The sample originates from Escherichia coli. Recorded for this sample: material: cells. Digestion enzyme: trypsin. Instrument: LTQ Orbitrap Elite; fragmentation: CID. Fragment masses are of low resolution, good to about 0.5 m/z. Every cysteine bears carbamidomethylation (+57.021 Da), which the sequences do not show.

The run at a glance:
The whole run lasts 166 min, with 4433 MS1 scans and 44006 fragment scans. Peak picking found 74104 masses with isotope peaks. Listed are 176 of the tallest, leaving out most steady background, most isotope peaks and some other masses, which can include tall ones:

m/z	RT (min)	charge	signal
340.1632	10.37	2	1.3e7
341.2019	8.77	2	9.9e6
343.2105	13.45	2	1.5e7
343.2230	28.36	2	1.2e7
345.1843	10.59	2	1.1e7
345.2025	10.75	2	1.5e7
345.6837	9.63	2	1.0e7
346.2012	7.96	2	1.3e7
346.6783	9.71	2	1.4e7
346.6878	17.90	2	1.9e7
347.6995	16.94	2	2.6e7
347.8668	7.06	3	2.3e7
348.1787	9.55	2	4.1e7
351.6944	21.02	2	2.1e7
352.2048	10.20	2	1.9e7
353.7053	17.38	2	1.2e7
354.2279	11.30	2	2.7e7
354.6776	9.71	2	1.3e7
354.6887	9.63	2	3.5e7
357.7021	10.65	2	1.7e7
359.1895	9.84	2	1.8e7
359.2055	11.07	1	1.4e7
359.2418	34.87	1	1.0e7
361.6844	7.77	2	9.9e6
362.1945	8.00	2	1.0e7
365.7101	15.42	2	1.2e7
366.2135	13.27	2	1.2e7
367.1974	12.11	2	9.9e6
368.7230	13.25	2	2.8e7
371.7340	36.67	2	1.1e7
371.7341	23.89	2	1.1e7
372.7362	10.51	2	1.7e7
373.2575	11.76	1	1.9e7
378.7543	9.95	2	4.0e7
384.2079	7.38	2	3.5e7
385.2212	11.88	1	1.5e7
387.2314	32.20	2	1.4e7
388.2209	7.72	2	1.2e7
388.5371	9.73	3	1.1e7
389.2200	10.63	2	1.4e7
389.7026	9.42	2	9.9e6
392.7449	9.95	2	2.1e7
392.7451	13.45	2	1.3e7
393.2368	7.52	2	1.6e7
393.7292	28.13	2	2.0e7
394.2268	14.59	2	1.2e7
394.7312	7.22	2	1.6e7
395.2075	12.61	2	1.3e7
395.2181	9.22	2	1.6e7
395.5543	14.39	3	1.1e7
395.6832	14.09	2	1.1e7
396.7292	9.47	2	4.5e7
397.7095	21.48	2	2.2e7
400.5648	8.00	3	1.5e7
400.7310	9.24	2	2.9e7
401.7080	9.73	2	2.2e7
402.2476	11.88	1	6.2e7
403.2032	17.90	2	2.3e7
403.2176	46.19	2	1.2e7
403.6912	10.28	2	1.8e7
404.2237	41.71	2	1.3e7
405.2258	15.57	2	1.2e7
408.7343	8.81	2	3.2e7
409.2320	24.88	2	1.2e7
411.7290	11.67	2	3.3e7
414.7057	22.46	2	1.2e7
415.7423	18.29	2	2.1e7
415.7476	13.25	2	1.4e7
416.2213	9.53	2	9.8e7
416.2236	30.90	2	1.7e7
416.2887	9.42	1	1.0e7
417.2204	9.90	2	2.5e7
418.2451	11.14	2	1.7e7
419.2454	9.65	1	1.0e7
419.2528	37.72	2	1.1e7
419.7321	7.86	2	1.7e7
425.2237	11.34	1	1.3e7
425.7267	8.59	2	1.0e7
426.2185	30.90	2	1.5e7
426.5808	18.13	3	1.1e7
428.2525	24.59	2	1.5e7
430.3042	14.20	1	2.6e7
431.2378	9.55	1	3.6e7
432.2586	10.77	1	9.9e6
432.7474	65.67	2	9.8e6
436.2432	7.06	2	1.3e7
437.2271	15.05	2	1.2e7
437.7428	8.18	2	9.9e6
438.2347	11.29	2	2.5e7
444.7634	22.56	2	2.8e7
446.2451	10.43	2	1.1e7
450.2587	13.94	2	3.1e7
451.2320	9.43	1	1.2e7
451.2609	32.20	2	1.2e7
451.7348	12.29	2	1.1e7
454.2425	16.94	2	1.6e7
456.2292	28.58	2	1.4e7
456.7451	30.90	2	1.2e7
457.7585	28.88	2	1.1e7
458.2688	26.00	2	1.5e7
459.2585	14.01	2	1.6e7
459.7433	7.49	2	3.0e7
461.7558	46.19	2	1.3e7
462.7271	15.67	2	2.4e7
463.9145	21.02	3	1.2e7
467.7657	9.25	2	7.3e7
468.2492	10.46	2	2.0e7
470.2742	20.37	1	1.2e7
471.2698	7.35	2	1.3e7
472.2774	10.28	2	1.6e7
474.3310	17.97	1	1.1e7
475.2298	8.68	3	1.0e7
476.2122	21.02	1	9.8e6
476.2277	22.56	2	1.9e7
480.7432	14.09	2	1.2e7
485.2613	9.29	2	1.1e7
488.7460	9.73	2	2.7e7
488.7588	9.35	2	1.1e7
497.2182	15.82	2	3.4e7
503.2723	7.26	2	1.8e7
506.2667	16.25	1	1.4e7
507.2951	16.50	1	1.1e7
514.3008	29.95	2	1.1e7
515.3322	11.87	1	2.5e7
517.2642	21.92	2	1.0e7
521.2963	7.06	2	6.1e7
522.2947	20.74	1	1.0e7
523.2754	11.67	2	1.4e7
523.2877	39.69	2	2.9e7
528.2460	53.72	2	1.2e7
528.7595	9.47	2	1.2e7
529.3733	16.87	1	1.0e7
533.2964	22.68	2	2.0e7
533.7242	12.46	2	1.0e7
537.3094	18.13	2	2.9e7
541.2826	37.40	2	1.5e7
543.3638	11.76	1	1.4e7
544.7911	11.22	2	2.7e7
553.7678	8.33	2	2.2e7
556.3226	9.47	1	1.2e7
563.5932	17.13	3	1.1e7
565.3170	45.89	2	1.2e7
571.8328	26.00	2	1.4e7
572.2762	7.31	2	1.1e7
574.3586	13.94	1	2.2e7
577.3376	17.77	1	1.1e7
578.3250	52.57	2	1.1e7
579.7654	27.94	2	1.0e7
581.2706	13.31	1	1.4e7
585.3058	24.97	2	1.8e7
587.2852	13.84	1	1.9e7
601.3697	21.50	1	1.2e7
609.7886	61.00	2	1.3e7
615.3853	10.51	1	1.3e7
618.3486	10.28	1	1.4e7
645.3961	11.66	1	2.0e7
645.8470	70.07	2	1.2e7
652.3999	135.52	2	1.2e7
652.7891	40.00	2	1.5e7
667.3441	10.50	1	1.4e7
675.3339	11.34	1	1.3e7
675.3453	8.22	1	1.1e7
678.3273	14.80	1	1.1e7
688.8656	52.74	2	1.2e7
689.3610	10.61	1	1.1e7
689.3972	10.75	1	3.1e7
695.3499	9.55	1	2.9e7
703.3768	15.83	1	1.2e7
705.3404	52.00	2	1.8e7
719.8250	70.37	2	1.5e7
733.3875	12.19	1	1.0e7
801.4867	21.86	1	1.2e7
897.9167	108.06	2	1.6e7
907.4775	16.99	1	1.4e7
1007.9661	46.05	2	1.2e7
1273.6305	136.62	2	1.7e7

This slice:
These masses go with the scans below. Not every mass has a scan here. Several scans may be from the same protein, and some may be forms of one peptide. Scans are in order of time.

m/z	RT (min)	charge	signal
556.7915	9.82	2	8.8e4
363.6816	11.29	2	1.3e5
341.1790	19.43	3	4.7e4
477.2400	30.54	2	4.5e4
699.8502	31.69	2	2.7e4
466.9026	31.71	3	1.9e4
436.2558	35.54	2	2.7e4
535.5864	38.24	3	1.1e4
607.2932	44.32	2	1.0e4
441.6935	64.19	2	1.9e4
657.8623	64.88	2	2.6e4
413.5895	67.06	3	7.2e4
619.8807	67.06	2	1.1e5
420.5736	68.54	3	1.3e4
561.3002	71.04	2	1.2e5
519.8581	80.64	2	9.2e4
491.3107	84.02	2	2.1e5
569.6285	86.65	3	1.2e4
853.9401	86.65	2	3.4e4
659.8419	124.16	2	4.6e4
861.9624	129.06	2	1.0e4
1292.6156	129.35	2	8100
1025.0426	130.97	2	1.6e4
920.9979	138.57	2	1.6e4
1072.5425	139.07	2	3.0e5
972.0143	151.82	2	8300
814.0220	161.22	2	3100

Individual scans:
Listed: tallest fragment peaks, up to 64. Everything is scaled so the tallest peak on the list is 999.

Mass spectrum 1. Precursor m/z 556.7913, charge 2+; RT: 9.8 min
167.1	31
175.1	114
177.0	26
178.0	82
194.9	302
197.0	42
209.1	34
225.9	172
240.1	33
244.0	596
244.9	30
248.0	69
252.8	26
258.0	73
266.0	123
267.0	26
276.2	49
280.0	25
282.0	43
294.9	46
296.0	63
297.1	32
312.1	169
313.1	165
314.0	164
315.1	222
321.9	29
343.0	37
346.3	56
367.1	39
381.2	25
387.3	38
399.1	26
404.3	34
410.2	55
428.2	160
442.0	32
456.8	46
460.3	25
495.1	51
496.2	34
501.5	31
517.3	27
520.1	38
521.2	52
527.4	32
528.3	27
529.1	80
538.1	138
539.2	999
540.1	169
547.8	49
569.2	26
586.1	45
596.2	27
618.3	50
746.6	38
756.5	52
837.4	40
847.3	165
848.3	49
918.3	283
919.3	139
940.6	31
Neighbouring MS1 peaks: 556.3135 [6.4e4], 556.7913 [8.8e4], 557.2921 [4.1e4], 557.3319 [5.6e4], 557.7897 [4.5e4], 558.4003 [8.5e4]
Candidate: GHATQTLQEK
Conf.: firm, 99%
Peak labels:
  167.1 a2+
  177.0 b2-H2O+
  194.9 b2+
  248.0 b3-H2O+
  258.0 y2-H2O+
  266.0 b3+
  276.2 y2+
  367.1 b4+
  404.3 y3+
  495.1 b5+
  517.3 y4+
  596.2 b6+
  618.3 y5+
  837.4 b8+
  847.3 y7+
  848.3 y7+ iso1
  918.3 y8+
  919.3 y8+ iso1

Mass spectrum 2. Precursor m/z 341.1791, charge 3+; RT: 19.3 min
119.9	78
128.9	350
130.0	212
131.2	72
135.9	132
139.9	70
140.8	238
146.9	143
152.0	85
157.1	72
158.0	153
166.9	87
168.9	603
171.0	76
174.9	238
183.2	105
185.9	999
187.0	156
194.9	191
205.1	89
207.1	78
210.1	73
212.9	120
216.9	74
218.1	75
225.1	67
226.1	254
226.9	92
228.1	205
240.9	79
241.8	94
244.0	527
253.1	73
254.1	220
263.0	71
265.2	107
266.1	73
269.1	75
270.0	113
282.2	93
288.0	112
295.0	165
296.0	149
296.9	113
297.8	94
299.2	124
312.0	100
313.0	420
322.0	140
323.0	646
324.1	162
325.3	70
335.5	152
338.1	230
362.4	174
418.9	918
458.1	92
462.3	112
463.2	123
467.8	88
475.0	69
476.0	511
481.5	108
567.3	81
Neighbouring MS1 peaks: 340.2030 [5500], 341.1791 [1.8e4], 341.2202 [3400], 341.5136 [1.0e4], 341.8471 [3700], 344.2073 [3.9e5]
Candidate: ANLRDNYR
Conf.: firm, 99%
Peak labels:
  135.9 Imm-Y
  158.0 a2+ or y1-NH3+
  174.9 y1+
  185.9 b2+
  228.1 b4++
  299.2 b3+
  338.1 y2+
  362.4 y5++
  418.9 y6++
  476.0 y7++
  567.3 y4+

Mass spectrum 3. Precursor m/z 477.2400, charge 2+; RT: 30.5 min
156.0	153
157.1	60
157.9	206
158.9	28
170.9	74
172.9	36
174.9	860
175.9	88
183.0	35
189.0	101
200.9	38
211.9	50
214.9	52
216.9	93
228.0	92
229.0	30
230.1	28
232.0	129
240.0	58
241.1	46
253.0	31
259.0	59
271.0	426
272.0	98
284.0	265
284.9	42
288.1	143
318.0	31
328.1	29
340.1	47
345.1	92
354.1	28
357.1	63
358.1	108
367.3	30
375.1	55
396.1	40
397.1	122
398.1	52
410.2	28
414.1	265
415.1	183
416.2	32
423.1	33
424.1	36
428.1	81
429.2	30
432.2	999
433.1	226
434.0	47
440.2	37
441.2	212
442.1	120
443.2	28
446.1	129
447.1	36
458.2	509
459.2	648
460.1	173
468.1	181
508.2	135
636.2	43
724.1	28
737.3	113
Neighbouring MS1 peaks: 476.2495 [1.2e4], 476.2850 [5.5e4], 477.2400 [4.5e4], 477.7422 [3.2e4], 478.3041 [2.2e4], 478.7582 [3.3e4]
Candidate: TDTQYIGR
Conf.: firm, 99%
Peak labels:
  174.9 y1+
  189.0 a2+
  216.9 b2+
  232.0 y2+
  318.0 b3+
  328.1 y3-NH3+
  345.1 y3+
  428.1 b4-H2O+
  446.1 b4+
  447.1 b4+ iso1
  468.1 precursor-H2O++
  508.2 y4+
  636.2 y5+
  737.3 y6+

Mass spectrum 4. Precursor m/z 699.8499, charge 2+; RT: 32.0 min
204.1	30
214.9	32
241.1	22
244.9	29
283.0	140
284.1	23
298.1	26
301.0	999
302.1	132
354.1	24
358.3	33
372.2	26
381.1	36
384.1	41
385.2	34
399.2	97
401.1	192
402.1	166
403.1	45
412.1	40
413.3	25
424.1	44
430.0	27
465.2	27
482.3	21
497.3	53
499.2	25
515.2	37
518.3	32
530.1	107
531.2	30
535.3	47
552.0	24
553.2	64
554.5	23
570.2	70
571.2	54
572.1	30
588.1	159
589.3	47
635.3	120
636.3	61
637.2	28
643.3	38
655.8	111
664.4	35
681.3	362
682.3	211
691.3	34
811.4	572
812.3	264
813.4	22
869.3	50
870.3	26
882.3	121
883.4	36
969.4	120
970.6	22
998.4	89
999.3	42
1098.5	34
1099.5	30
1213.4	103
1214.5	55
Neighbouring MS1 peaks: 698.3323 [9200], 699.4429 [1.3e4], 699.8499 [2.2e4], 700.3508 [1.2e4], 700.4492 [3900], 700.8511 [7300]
Candidate: GKDESAPALEPER
Conf.: firm, 99%
Peak labels:
  283.0 b3-H2O+
  301.0 b3+
  384.1 y3-NH3+
  401.1 y3+
  412.1 b4-H2O+
  430.0 b4+
  499.2 b5-H2O+
  530.1 y4+
  531.2 y4+ iso1
  570.2 b6-H2O+
  588.1 b6+
  589.3 b6+ iso1
  643.3 y5+
  811.4 y7+
  812.3 y7+ iso1
  869.3 b9+
  870.3 b9+ iso1
  882.3 y8+
  883.4 y8+ iso1
  969.4 y9+
  970.6 y9+ iso1
  998.4 b10+
  999.3 b10+ iso1
  1098.5 y10+
  1099.5 y10+ iso1
  1213.4 y11+
  1214.5 y11+ iso1

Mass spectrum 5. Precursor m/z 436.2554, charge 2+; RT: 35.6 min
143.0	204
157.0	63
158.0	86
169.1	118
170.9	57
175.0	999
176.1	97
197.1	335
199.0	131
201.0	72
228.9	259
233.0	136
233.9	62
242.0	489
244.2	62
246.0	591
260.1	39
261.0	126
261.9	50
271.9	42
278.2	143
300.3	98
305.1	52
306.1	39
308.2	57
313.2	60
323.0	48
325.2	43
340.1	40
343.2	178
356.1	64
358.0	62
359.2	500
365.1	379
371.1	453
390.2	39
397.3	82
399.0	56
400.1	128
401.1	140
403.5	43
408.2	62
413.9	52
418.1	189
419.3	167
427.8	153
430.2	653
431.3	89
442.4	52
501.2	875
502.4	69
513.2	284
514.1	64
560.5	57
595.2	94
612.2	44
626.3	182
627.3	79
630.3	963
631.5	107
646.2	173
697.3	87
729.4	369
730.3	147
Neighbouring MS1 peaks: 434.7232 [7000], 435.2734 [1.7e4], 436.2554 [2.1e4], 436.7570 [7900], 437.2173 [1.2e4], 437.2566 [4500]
Candidate: AAVEAAIAR
Conf.: firm, 99%
Peak labels:
  143.0 b2+
  157.0 y1-H2O+
  175.0 y1+
  242.0 b3+
  246.0 y2+
  359.2 y3+
  365.1 y7++
  371.1 b4+
  430.2 y4+
  431.3 y4+ iso1
  501.2 y5+
  502.4 y5+ iso1
  513.2 b6+
  514.1 b6+ iso1
  612.2 y6-H2O+
  626.3 b7+
  627.3 b7+ iso1
  630.3 y6+
  631.5 y6+ iso1
  697.3 b8+
  729.4 y7+
  730.3 y7+ iso1

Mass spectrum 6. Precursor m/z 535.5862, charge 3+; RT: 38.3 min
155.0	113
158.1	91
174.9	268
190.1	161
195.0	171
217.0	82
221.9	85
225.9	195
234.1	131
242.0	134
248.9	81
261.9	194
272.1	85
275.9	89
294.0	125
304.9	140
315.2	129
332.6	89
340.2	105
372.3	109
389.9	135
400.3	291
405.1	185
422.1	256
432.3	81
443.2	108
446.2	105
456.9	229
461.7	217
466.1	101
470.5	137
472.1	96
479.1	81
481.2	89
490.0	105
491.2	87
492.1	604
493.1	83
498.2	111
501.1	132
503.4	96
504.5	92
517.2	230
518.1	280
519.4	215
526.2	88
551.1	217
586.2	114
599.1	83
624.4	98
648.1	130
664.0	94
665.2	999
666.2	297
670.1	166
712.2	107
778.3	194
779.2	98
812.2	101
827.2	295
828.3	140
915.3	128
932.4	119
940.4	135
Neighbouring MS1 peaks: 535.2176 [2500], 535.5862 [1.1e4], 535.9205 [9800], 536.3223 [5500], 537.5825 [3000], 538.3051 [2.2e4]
Candidate: SQREYYLNEQM[+15.9949]K
Conf.: firm, 99%
Peak labels:
  294.0 y2+
  332.6 b5++
  389.9 y6++
  405.1 y3-NH3+ or b6-H2O++
  422.1 y3+
  501.1 b4+
  551.1 y4+
  665.2 y5+
  666.2 y5+ iso1
  778.3 y6+
  779.2 y6+ iso1
  827.2 b6+
  828.3 b6+ iso1
  940.4 b7+

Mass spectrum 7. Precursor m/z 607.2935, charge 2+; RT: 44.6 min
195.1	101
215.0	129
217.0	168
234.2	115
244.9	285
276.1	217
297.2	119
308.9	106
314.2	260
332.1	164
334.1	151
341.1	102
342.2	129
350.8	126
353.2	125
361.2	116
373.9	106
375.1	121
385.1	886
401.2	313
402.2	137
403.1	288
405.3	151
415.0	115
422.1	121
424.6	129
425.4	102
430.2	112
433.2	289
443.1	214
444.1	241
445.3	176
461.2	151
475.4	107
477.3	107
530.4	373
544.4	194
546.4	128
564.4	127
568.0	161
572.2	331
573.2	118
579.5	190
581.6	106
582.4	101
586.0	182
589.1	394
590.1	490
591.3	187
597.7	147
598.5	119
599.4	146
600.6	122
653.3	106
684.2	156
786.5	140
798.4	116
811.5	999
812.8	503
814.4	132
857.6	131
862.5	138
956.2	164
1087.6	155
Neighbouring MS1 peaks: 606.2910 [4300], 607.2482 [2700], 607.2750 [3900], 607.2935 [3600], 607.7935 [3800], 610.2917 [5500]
Relative to scan 4, the neutral mass is about 185.11 Da lighter. Shared peaks include that scan's y3+, y4+ and y7+. Moved by the same mass: scan 4's b4+ to 244.9 (b2+ here), b6+ to 403.1 (b4+ here), b9+ to 684.2 (b7+ here).
Candidate: DESAPALEPER
Conf.: good, 95%
Peak labels:
  217.0 a2+
  244.9 b2+
  314.2 b3-H2O+
  332.1 b3+
  375.1 a4+
  385.1 b4-H2O+
  401.2 y3+
  403.1 b4+
  530.4 y4+
  598.5 precursor-H2O++
  684.2 b7+
  811.5 y7+

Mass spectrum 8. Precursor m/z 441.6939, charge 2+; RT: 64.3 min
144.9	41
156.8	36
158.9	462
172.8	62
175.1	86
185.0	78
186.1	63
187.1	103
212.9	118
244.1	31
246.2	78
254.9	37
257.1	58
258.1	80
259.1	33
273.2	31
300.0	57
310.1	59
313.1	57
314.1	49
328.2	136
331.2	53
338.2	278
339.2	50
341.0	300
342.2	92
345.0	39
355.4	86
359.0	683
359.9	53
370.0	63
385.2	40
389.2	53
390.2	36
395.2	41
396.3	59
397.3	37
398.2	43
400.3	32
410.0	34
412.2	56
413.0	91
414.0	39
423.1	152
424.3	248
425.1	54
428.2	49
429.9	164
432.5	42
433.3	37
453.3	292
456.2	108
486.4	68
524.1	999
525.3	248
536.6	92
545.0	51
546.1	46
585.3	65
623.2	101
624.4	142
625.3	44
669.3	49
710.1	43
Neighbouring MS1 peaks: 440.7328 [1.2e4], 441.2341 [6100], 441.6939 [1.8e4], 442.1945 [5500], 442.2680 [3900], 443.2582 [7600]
Candidate: DGWADYR
Conf.: firm, 99%
Peak labels:
  144.9 a2+
  158.9 Imm-W
  175.1 y1+
  331.2 a3+
  338.2 y2+
  341.0 b3-H2O+
  359.0 b3+
  359.9 b3+ iso1
  412.2 b4-H2O+
  429.9 b4+
  453.3 y3+
  524.1 y4+
  525.3 y4+ iso1

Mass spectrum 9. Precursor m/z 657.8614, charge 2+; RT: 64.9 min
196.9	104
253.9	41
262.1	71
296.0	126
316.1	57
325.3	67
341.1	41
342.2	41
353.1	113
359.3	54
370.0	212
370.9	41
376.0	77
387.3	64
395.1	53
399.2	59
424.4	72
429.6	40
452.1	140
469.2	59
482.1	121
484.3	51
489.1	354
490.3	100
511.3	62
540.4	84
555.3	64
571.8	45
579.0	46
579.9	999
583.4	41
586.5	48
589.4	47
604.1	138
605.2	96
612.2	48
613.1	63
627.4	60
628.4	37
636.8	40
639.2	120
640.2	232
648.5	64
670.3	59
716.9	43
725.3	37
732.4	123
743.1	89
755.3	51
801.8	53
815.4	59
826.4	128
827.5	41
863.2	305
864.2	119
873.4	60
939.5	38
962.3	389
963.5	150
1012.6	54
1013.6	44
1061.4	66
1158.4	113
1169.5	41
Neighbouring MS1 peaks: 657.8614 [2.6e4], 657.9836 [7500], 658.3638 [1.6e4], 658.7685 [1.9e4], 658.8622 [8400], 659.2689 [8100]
Candidate: GVPVVMKDINDK
Conf.: firm, 99%
Peak labels:
  253.9 b3+
  262.1 y2+
  353.1 b4+
  376.0 y3+
  452.1 b5+
  482.1 y8++
  489.1 y4+
  579.9 y10++
  604.1 y5+
  732.4 y6+
  826.4 b8+
  827.5 b8+ iso1
  863.2 y7+
  864.2 y7+ iso1
  939.5 b9+
  962.3 y8+
  963.5 y8+ iso1
  1061.4 y9+
  1158.4 y10+

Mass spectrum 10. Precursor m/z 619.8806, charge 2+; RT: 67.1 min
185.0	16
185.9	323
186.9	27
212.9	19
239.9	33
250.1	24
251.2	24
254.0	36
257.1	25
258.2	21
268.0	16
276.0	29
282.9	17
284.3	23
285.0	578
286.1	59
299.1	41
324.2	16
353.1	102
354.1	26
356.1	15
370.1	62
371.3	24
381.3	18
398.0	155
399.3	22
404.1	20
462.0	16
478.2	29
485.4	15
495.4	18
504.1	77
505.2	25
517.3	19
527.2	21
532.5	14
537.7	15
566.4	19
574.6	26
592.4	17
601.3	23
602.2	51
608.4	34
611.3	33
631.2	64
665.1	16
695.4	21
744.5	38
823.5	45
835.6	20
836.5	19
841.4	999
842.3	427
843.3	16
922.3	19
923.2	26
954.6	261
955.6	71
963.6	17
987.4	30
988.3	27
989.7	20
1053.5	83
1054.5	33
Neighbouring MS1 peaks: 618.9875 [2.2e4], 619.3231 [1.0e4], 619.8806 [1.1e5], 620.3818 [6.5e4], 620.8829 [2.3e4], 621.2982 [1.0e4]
Candidate: GQVLPIGGLKEK
Conf.: firm, 99%
Peak labels:
  185.9 b2+
  257.1 a3+
  276.0 y2+
  285.0 b3+
  370.1 a4+
  398.0 b4+
  404.1 y3+
  478.2 b5-NH3+
  527.2 y10++
  608.4 b6+
  631.2 y6+
  744.5 y7+
  823.5 y8-H2O+
  841.4 y8+
  842.3 y8+ iso1
  954.6 y9+
  955.6 y9+ iso1
  1053.5 y10+
  1054.5 y10+ iso1

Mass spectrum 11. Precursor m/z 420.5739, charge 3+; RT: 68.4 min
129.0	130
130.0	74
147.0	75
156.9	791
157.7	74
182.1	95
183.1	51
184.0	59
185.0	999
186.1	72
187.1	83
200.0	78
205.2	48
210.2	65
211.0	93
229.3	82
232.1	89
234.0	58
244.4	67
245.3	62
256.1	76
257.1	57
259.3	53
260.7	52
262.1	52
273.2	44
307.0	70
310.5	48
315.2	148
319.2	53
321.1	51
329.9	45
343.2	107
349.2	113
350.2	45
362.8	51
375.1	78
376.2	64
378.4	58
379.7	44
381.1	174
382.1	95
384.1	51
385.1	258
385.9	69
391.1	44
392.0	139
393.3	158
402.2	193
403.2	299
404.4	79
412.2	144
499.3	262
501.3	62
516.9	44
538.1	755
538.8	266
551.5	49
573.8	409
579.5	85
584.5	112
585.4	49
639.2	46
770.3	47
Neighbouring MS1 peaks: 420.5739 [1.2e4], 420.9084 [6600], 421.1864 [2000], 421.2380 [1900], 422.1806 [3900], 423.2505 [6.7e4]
Candidate: LAAQDPLKFEK
Conf.: firm, 99%
Peak labels:
  147.0 y1+
  156.9 a2+
  185.0 b2+
  256.1 b3+
  381.1 y6++
  384.1 b4+
  499.3 b5+
  538.1 y9++
  573.8 y10++

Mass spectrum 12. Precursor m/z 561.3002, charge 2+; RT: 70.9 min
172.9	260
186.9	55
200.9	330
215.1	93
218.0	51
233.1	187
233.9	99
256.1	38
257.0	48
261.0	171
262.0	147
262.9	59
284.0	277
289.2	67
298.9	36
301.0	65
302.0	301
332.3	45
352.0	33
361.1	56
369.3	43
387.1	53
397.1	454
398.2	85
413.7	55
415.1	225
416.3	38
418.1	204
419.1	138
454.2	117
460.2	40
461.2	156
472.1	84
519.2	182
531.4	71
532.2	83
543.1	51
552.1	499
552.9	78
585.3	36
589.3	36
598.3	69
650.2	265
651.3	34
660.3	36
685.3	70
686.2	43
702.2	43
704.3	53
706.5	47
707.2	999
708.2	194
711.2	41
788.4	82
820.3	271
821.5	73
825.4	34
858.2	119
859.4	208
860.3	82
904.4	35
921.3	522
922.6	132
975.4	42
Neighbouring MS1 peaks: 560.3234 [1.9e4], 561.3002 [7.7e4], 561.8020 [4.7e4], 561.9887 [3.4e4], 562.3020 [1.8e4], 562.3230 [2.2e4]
Candidate: SLTLGMTEAAK
Conf.: firm, 99%
Peak labels:
  172.9 a2+
  200.9 b2+
  218.0 y2+
  284.0 b3-H2O+
  302.0 b3+
  387.1 a4+
  397.1 b4-H2O+
  398.2 b4-H2O+ iso1
  415.1 b4+
  418.1 y4+
  454.2 b5-H2O+
  461.2 y9++
  472.1 b5+
  519.2 y5+
  552.1 precursor-H2O++
  585.3 b6-H2O+
  650.2 y6+
  651.3 y6+ iso1
  704.3 b7+
  707.2 y7+
  708.2 y7+ iso1
  820.3 y8+
  921.3 y9+
  975.4 b10+

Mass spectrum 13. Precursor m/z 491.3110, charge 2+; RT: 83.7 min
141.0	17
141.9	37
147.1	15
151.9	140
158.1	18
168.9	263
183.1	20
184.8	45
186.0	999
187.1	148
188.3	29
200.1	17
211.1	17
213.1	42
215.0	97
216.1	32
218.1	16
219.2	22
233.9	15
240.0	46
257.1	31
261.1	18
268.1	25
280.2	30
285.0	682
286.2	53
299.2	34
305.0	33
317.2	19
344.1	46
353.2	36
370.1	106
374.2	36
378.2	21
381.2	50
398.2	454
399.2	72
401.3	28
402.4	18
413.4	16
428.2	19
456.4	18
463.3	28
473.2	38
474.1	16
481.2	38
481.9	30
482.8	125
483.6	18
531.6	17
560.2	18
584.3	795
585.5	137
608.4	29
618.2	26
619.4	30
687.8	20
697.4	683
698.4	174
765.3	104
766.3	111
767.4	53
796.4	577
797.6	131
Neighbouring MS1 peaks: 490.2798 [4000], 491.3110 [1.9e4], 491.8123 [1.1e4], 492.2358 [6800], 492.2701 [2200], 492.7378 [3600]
Relative to scan 10, the neutral mass is about 257.14 Da lighter. Shared peaks include that scan's b2+, b3+, b4+ and b6+. Shifted by that mass: that scan's y3+ to 147.1 (y1+ here), y6+ to 374.2 (y4+ here), y8+ to 584.3 (y6+ here), y9+ to 697.4 (y7+ here), y10+ to 796.4 (y8+ here).
Candidate: GQVLPIGGLK
Conf.: firm, 99%
Peak labels:
  147.1 y1+
  168.9 b2-NH3+
  186.0 b2+
  257.1 a3+
  268.1 b3-NH3+
  285.0 b3+
  370.1 a4+
  374.2 y4+
  381.2 b4-NH3+
  398.2 b4+
  399.2 b4+ iso1
  584.3 y6+
  585.5 y6+ iso1
  608.4 b6+
  697.4 y7+
  698.4 y7+ iso1
  796.4 y8+
  797.6 y8+ iso1

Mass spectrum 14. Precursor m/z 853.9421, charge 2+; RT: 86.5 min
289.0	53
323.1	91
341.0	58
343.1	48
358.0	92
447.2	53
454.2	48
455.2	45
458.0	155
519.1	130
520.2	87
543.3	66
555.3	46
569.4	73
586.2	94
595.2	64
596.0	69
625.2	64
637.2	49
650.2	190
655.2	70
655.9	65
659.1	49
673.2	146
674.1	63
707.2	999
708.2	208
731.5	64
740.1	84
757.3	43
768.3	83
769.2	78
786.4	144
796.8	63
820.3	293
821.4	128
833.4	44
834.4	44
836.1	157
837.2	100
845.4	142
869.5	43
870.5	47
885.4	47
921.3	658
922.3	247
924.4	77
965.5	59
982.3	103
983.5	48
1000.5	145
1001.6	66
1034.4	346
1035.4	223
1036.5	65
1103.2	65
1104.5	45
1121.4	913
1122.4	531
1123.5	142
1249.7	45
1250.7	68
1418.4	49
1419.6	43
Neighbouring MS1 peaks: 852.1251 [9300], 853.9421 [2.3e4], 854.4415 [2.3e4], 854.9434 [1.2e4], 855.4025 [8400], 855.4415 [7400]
Against scan 12, the neutral mass is about 585.28 Da heavier. The peaks in common include that scan's y5+, y6+, y7+, y8+ and y9+. Shifted by that mass: scan 12's b2+ to 786.4 (b7+ here), b4+ to 1000.5 (b9+ here).
Candidate: DINDKSLTLGMTEAAK
Conf.: firm, 99%
Peak labels:
  289.0 y3+
  343.1 b3+
  458.0 b4+
  519.1 y5+
  586.2 b5+
  625.2 y12++
  650.2 y6+
  655.2 b6-H2O+
  673.2 b6+
  674.1 b6+ iso1
  707.2 y7+
  708.2 y7+ iso1
  740.1 y14++
  768.3 b7-H2O+
  786.4 b7+
  820.3 y8+
  821.4 y8+ iso1
  921.3 y9+
  922.3 y9+ iso1
  982.3 b9-H2O+
  1000.5 b9+
  1001.6 b9+ iso1
  1034.4 y10+
  1035.4 y10+ iso1
  1121.4 y11+
  1122.4 y11+ iso1
  1249.7 y12+
  1418.4 b13+
  1419.6 b13+ iso1

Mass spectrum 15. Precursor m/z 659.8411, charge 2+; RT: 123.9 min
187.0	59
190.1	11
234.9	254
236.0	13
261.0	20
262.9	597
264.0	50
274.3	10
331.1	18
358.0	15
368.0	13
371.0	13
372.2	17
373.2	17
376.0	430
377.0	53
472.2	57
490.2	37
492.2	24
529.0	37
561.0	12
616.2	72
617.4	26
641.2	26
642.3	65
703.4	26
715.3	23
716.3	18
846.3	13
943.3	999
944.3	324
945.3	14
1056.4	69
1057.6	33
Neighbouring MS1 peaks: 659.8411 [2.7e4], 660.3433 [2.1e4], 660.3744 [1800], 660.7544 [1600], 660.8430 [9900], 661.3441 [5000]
Candidate: MMIPMVNEVVR
Conf.: firm, 99%
Peak labels:
  234.9 a2+
  262.9 b2+
  373.2 y3+
  376.0 b3+
  377.0 b3+ iso1
  472.2 y8++
  616.2 y5+
  617.4 y5+ iso1
  703.4 b6+
  715.3 y6+
  943.3 y8+
  944.3 y8+ iso1
  1056.4 y9+
  1057.6 y9+ iso1

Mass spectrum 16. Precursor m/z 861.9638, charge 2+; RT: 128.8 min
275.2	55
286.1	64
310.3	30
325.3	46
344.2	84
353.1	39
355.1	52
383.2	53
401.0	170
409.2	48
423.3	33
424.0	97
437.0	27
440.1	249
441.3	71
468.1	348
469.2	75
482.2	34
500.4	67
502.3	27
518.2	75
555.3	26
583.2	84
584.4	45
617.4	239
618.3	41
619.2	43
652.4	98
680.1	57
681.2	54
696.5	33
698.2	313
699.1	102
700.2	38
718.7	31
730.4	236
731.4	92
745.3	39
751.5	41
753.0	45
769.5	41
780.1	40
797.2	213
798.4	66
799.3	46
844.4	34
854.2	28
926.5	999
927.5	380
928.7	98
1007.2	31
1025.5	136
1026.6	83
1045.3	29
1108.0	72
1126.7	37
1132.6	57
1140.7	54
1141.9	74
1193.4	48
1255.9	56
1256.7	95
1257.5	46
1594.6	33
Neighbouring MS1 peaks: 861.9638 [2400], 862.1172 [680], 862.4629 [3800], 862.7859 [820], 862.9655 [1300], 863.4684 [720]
Candidate: [-17.0265]-QWGIDDVPVIVQDKK
Conf.: firm, 99%
Peak labels:
  275.2 y2+
  355.1 b3+
  440.1 a4+
  468.1 b4+
  469.2 b4+ iso1
  518.2 y4+
  555.3 a5+
  583.2 b5+
  617.4 y5+
  618.3 y5+ iso1
  680.1 b6-H2O+
  698.2 b6+
  699.1 b6+ iso1
  730.4 y6+
  731.4 y6+ iso1
  780.1 b7-NH3+
  797.2 b7+
  798.4 b7+ iso1
  926.5 y8+
  927.5 y8+ iso1
  1025.5 y9+
  1026.6 y9+ iso1
  1140.7 y10+

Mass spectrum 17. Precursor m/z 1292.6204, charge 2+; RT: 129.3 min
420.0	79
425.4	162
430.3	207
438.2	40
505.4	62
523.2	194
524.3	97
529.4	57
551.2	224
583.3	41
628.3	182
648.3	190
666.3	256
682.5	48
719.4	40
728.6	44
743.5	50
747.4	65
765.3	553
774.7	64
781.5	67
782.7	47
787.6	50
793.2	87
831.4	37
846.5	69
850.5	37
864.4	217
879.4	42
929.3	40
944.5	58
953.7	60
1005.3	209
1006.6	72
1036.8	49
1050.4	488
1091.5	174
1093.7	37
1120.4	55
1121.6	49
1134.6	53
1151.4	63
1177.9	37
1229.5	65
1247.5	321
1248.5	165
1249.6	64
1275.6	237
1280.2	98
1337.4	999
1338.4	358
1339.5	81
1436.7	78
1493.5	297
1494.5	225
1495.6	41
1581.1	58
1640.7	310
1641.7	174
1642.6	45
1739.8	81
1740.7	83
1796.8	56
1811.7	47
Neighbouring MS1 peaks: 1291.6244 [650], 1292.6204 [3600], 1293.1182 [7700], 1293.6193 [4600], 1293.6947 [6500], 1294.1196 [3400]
Candidate: VIAYPTEAVFGVGCDPDSETAVMR
Conf.: good, 90%
Peak labels:
  747.4 y14++
  793.2 y7+
  944.5 b9+
  1005.3 y9+
  1091.5 b10+
  1229.5 b12-H2O+
  1247.5 b12+
  1248.5 b12+ iso1
  1280.2 y11+
  1337.4 y12+
  1338.4 y12+ iso1
  1493.5 y14+
  1494.5 y14+ iso1
  1640.7 y15+
  1641.7 y15+ iso1
  1739.8 y16+
  1740.7 y16+ iso1

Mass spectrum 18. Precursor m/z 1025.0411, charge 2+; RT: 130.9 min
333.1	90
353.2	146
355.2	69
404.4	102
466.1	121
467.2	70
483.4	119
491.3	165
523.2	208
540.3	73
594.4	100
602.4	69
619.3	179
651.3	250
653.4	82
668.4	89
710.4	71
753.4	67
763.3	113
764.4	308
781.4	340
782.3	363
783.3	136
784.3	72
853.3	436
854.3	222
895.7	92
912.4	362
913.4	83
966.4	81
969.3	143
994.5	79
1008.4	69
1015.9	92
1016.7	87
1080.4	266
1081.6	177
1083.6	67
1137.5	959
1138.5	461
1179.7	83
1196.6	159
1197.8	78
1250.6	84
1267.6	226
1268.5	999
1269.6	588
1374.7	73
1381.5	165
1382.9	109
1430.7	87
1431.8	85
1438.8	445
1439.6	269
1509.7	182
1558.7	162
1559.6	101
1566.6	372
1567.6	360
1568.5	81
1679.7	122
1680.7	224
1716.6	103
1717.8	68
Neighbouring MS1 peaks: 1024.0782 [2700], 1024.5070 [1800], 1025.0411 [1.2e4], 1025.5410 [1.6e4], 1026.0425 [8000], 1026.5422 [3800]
Candidate: QAAVLGAGIMGGGIAYQSAWK
Conf.: firm, 99%
Peak labels:
  333.1 y2+
  353.2 b4-NH3+
  466.1 b5-NH3+
  483.4 b5+
  491.3 y4+
  523.2 b6-NH3+
  540.3 b6+
  619.3 y5+
  651.3 b8-NH3+
  668.4 b8+
  753.4 a9+
  763.3 b9-H2O+
  764.4 b9-NH3+
  781.4 b9+
  782.3 y6+
  783.3 y6+ iso1
  853.3 y7+
  854.3 y7+ iso1
  912.4 b10+
  913.4 b10+ iso1
  966.4 y8+
  969.3 b11+
  1008.4 b12-H2O+
  1015.9 precursor-H2O++
  1080.4 y10+
  1081.6 y10+ iso1
  1083.6 b13+
  1137.5 y11+
  1138.5 y11+ iso1
  1196.6 b14+
  1250.6 b15-NH3+ or y12-H2O+
  1267.6 b15+
  1268.5 y12+
  1269.6 y12+ iso1
  1381.5 y13+
  1430.7 b16+
  1431.8 b16+ iso1
  1438.8 y14+
  1439.6 y14+ iso1
  1509.7 y15+
  1558.7 b17+
  1559.6 b17+ iso1
  1566.6 y16+
  1567.6 y16+ iso1
  1679.7 y17+

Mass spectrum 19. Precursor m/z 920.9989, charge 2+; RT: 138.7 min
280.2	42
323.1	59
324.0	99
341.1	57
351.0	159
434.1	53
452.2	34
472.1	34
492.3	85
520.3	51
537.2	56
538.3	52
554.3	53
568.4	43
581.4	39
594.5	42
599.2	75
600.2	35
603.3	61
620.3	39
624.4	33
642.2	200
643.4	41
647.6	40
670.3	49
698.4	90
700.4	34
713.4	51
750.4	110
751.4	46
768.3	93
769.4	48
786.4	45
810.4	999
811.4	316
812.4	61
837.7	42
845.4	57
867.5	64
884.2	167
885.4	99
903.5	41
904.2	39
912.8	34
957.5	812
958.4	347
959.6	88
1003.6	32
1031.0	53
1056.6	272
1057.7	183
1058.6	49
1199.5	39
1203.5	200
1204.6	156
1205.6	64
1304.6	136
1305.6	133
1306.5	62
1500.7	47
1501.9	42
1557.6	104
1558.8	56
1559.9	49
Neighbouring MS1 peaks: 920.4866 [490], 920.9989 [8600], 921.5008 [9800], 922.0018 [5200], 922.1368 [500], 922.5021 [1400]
Candidate: WPGPVTFVFPAPATTPR
Conf.: firm, 99%
Peak labels:
  323.1 b3-H2O+
  324.0 b3-NH3+
  341.1 b3+
  537.2 b5+
  620.3 b6-H2O+
  642.2 y6+
  643.4 y6+ iso1
  713.4 y7+
  768.3 b7-NH3+
  769.4 b7-NH3+ iso1
  810.4 y8+
  811.4 y8+ iso1
  957.5 y9+
  958.4 y9+ iso1
  1056.6 y10+
  1057.7 y10+ iso1
  1199.5 b11+
  1203.5 y11+
  1204.6 y11+ iso1
  1304.6 y12+
  1305.6 y12+ iso1
  1500.7 y14+
  1557.6 y15+
  1558.8 y15+ iso1

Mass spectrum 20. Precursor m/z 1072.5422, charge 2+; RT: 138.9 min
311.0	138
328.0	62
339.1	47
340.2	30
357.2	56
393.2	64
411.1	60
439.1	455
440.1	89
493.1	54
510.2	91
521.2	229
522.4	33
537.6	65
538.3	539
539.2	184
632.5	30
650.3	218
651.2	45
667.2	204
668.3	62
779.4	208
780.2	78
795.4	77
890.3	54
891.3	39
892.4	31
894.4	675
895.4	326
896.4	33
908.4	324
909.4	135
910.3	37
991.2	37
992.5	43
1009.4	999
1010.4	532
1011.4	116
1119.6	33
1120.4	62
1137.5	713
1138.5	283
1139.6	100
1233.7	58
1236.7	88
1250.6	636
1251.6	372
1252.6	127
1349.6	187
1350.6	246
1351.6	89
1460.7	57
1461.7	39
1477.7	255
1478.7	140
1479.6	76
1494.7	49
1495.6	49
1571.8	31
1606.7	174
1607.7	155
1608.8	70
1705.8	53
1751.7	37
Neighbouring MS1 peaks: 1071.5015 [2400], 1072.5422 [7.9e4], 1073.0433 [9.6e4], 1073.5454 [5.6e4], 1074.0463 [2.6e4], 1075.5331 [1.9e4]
Candidate: [-17.0265]-QQAQVEQVLKTEEEQFAR
Conf.: firm, 99%
Peak labels:
  311.0 b3+
  393.2 y3+
  411.1 a4+
  439.1 b4+
  440.1 b4+ iso1
  510.2 a5+
  521.2 y4+
  522.4 y4+ iso1
  538.3 b5+
  539.2 b5+ iso1
  650.3 y5+ or b6-NH3+
  667.2 b6+
  668.3 b6+ iso1
  779.4 y6+
  780.2 y6+ iso1
  795.4 b7+
  890.3 y7-H2O+
  894.4 b8+
  895.4 b8+ iso1
  908.4 y7+
  909.4 y7+ iso1
  992.5 y8-NH3+
  1009.4 y8+
  1010.4 y8+ iso1
  1119.6 y9-H2O+
  1120.4 y9-NH3+
  1137.5 y9+
  1138.5 y9+ iso1
  1236.7 b11+
  1250.6 y10+
  1251.6 y10+ iso1
  1349.6 y11+
  1460.7 y12-NH3+
  1461.7 y12-NH3+ iso1
  1477.7 y12+
  1478.7 y12+ iso1
  1494.7 b13+
  1495.6 b13+ iso1
  1606.7 y13+ or b14-NH3+
  1705.8 y14+
  1751.7 b15+

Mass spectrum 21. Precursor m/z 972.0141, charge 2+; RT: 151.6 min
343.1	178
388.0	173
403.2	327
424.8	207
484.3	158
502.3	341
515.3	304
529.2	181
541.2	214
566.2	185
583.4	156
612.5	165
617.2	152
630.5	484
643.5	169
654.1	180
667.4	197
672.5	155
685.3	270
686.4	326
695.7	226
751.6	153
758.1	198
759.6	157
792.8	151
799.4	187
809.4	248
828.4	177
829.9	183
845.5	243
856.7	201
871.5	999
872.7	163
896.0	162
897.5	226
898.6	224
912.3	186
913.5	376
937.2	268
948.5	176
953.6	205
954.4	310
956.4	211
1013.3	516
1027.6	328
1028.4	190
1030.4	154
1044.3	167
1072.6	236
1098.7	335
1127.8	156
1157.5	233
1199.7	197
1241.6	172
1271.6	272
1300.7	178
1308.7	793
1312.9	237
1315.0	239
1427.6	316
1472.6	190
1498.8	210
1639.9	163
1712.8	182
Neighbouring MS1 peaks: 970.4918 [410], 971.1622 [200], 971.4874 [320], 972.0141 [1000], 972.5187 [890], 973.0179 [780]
Candidate: TTTTDDPLQVLQQVLDR
Conf.: firm, 99%
Peak labels:
  403.2 y3+
  484.3 y4-H2O+
  502.3 y4+
  617.2 b6-H2O+
  630.5 y5+
  845.5 b8+
  871.5 y7+
  872.7 y7+ iso1
  953.6 y8-NH3+
  956.4 b9-NH3+
  1072.6 b10+
  1098.7 y9+
  1308.7 y11+
  1639.9 y14+

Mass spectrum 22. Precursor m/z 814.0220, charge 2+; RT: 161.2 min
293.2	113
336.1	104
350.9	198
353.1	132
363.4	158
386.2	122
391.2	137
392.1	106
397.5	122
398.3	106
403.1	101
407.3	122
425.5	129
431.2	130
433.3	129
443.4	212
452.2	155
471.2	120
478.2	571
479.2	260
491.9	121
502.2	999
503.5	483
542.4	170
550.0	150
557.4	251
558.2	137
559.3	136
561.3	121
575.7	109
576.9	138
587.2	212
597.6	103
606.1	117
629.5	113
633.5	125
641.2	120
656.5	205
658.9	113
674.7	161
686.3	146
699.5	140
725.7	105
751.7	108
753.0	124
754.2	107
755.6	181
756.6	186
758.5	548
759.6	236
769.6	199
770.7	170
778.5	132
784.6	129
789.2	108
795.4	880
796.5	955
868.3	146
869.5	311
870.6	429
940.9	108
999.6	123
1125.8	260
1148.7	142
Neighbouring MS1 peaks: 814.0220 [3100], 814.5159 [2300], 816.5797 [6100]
Candidate: no peptide assigned

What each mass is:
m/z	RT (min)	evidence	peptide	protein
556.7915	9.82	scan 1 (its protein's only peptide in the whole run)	GHATQTLQEK	puuD (rests on one peptide)
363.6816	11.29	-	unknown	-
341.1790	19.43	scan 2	ANLRDNYR	lamB
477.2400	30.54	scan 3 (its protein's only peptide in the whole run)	TDTQYIGR	gluQ (rests on one peptide)
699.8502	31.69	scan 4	GKDESAPALEPER	yehS
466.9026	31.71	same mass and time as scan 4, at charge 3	GKDESAPALEPER	yehS
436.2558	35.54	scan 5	AAVEAAIAR	rsxC
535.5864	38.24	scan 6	SQREYYLNEQM[+15.9949]K	lon
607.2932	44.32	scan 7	DESAPALEPER	yehS
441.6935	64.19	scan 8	DGWADYR	rsxC
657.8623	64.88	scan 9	GVPVVMKDINDK	fadB
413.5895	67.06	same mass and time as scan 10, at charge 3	GQVLPIGGLKEK	lon
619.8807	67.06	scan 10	GQVLPIGGLKEK	lon
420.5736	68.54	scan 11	LAAQDPLKFEK	yedI
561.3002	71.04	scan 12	SLTLGMTEAAK	fadB
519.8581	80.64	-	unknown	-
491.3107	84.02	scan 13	GQVLPIGGLK	lon
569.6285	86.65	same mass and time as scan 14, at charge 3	DINDKSLTLGMTEAAK	fadB
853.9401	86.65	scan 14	DINDKSLTLGMTEAAK	fadB
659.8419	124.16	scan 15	MMIPMVNEVVR	fadB
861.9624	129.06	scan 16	[-17.0265]-QWGIDDVPVIVQDKK	cueO
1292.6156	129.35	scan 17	VIAYPTEAVFGVGCDPDSETAVMR	tsaC
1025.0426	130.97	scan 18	QAAVLGAGIMGGGIAYQSAWK	fadB
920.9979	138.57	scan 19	WPGPVTFVFPAPATTPR	tsaC
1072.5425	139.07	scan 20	[-17.0265]-QQAQVEQVLKTEEEQFAR	alaS
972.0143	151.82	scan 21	TTTTDDPLQVLQQVLDR	pabB
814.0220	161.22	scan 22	unknown	-

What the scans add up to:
- Scans 4 and 7: 2 peptides of Uncharacterized protein YehS (yehS, P33355). These scans cover residues 70-82 of its 156 residues.
- Scans 5 and 8: 2 peptides of Ion-translocating oxidoreductase complex subunit C (rsxC, P77611). These scans cover residues 122-128 and 589-597 of its 740 residues.
- Scans 6, 10 and 13: 3 peptides of Lon protease (lon, P0A9M0). These scans cover residues 224-235 and 711-722 of its 784 residues.
- Scans 9, 12, 14, 15 and 18: 5 peptides of Fatty acid oxidation complex subunit alpha (fadB, P21177). These scans cover residues 315-358 and 631-641 of its 729 residues.
- Scans 17 and 19: 2 peptides of Threonylcarbamoyl-AMP synthase (tsaC, P45748). These scans cover residues 22-45 and 89-105 of its 190 residues.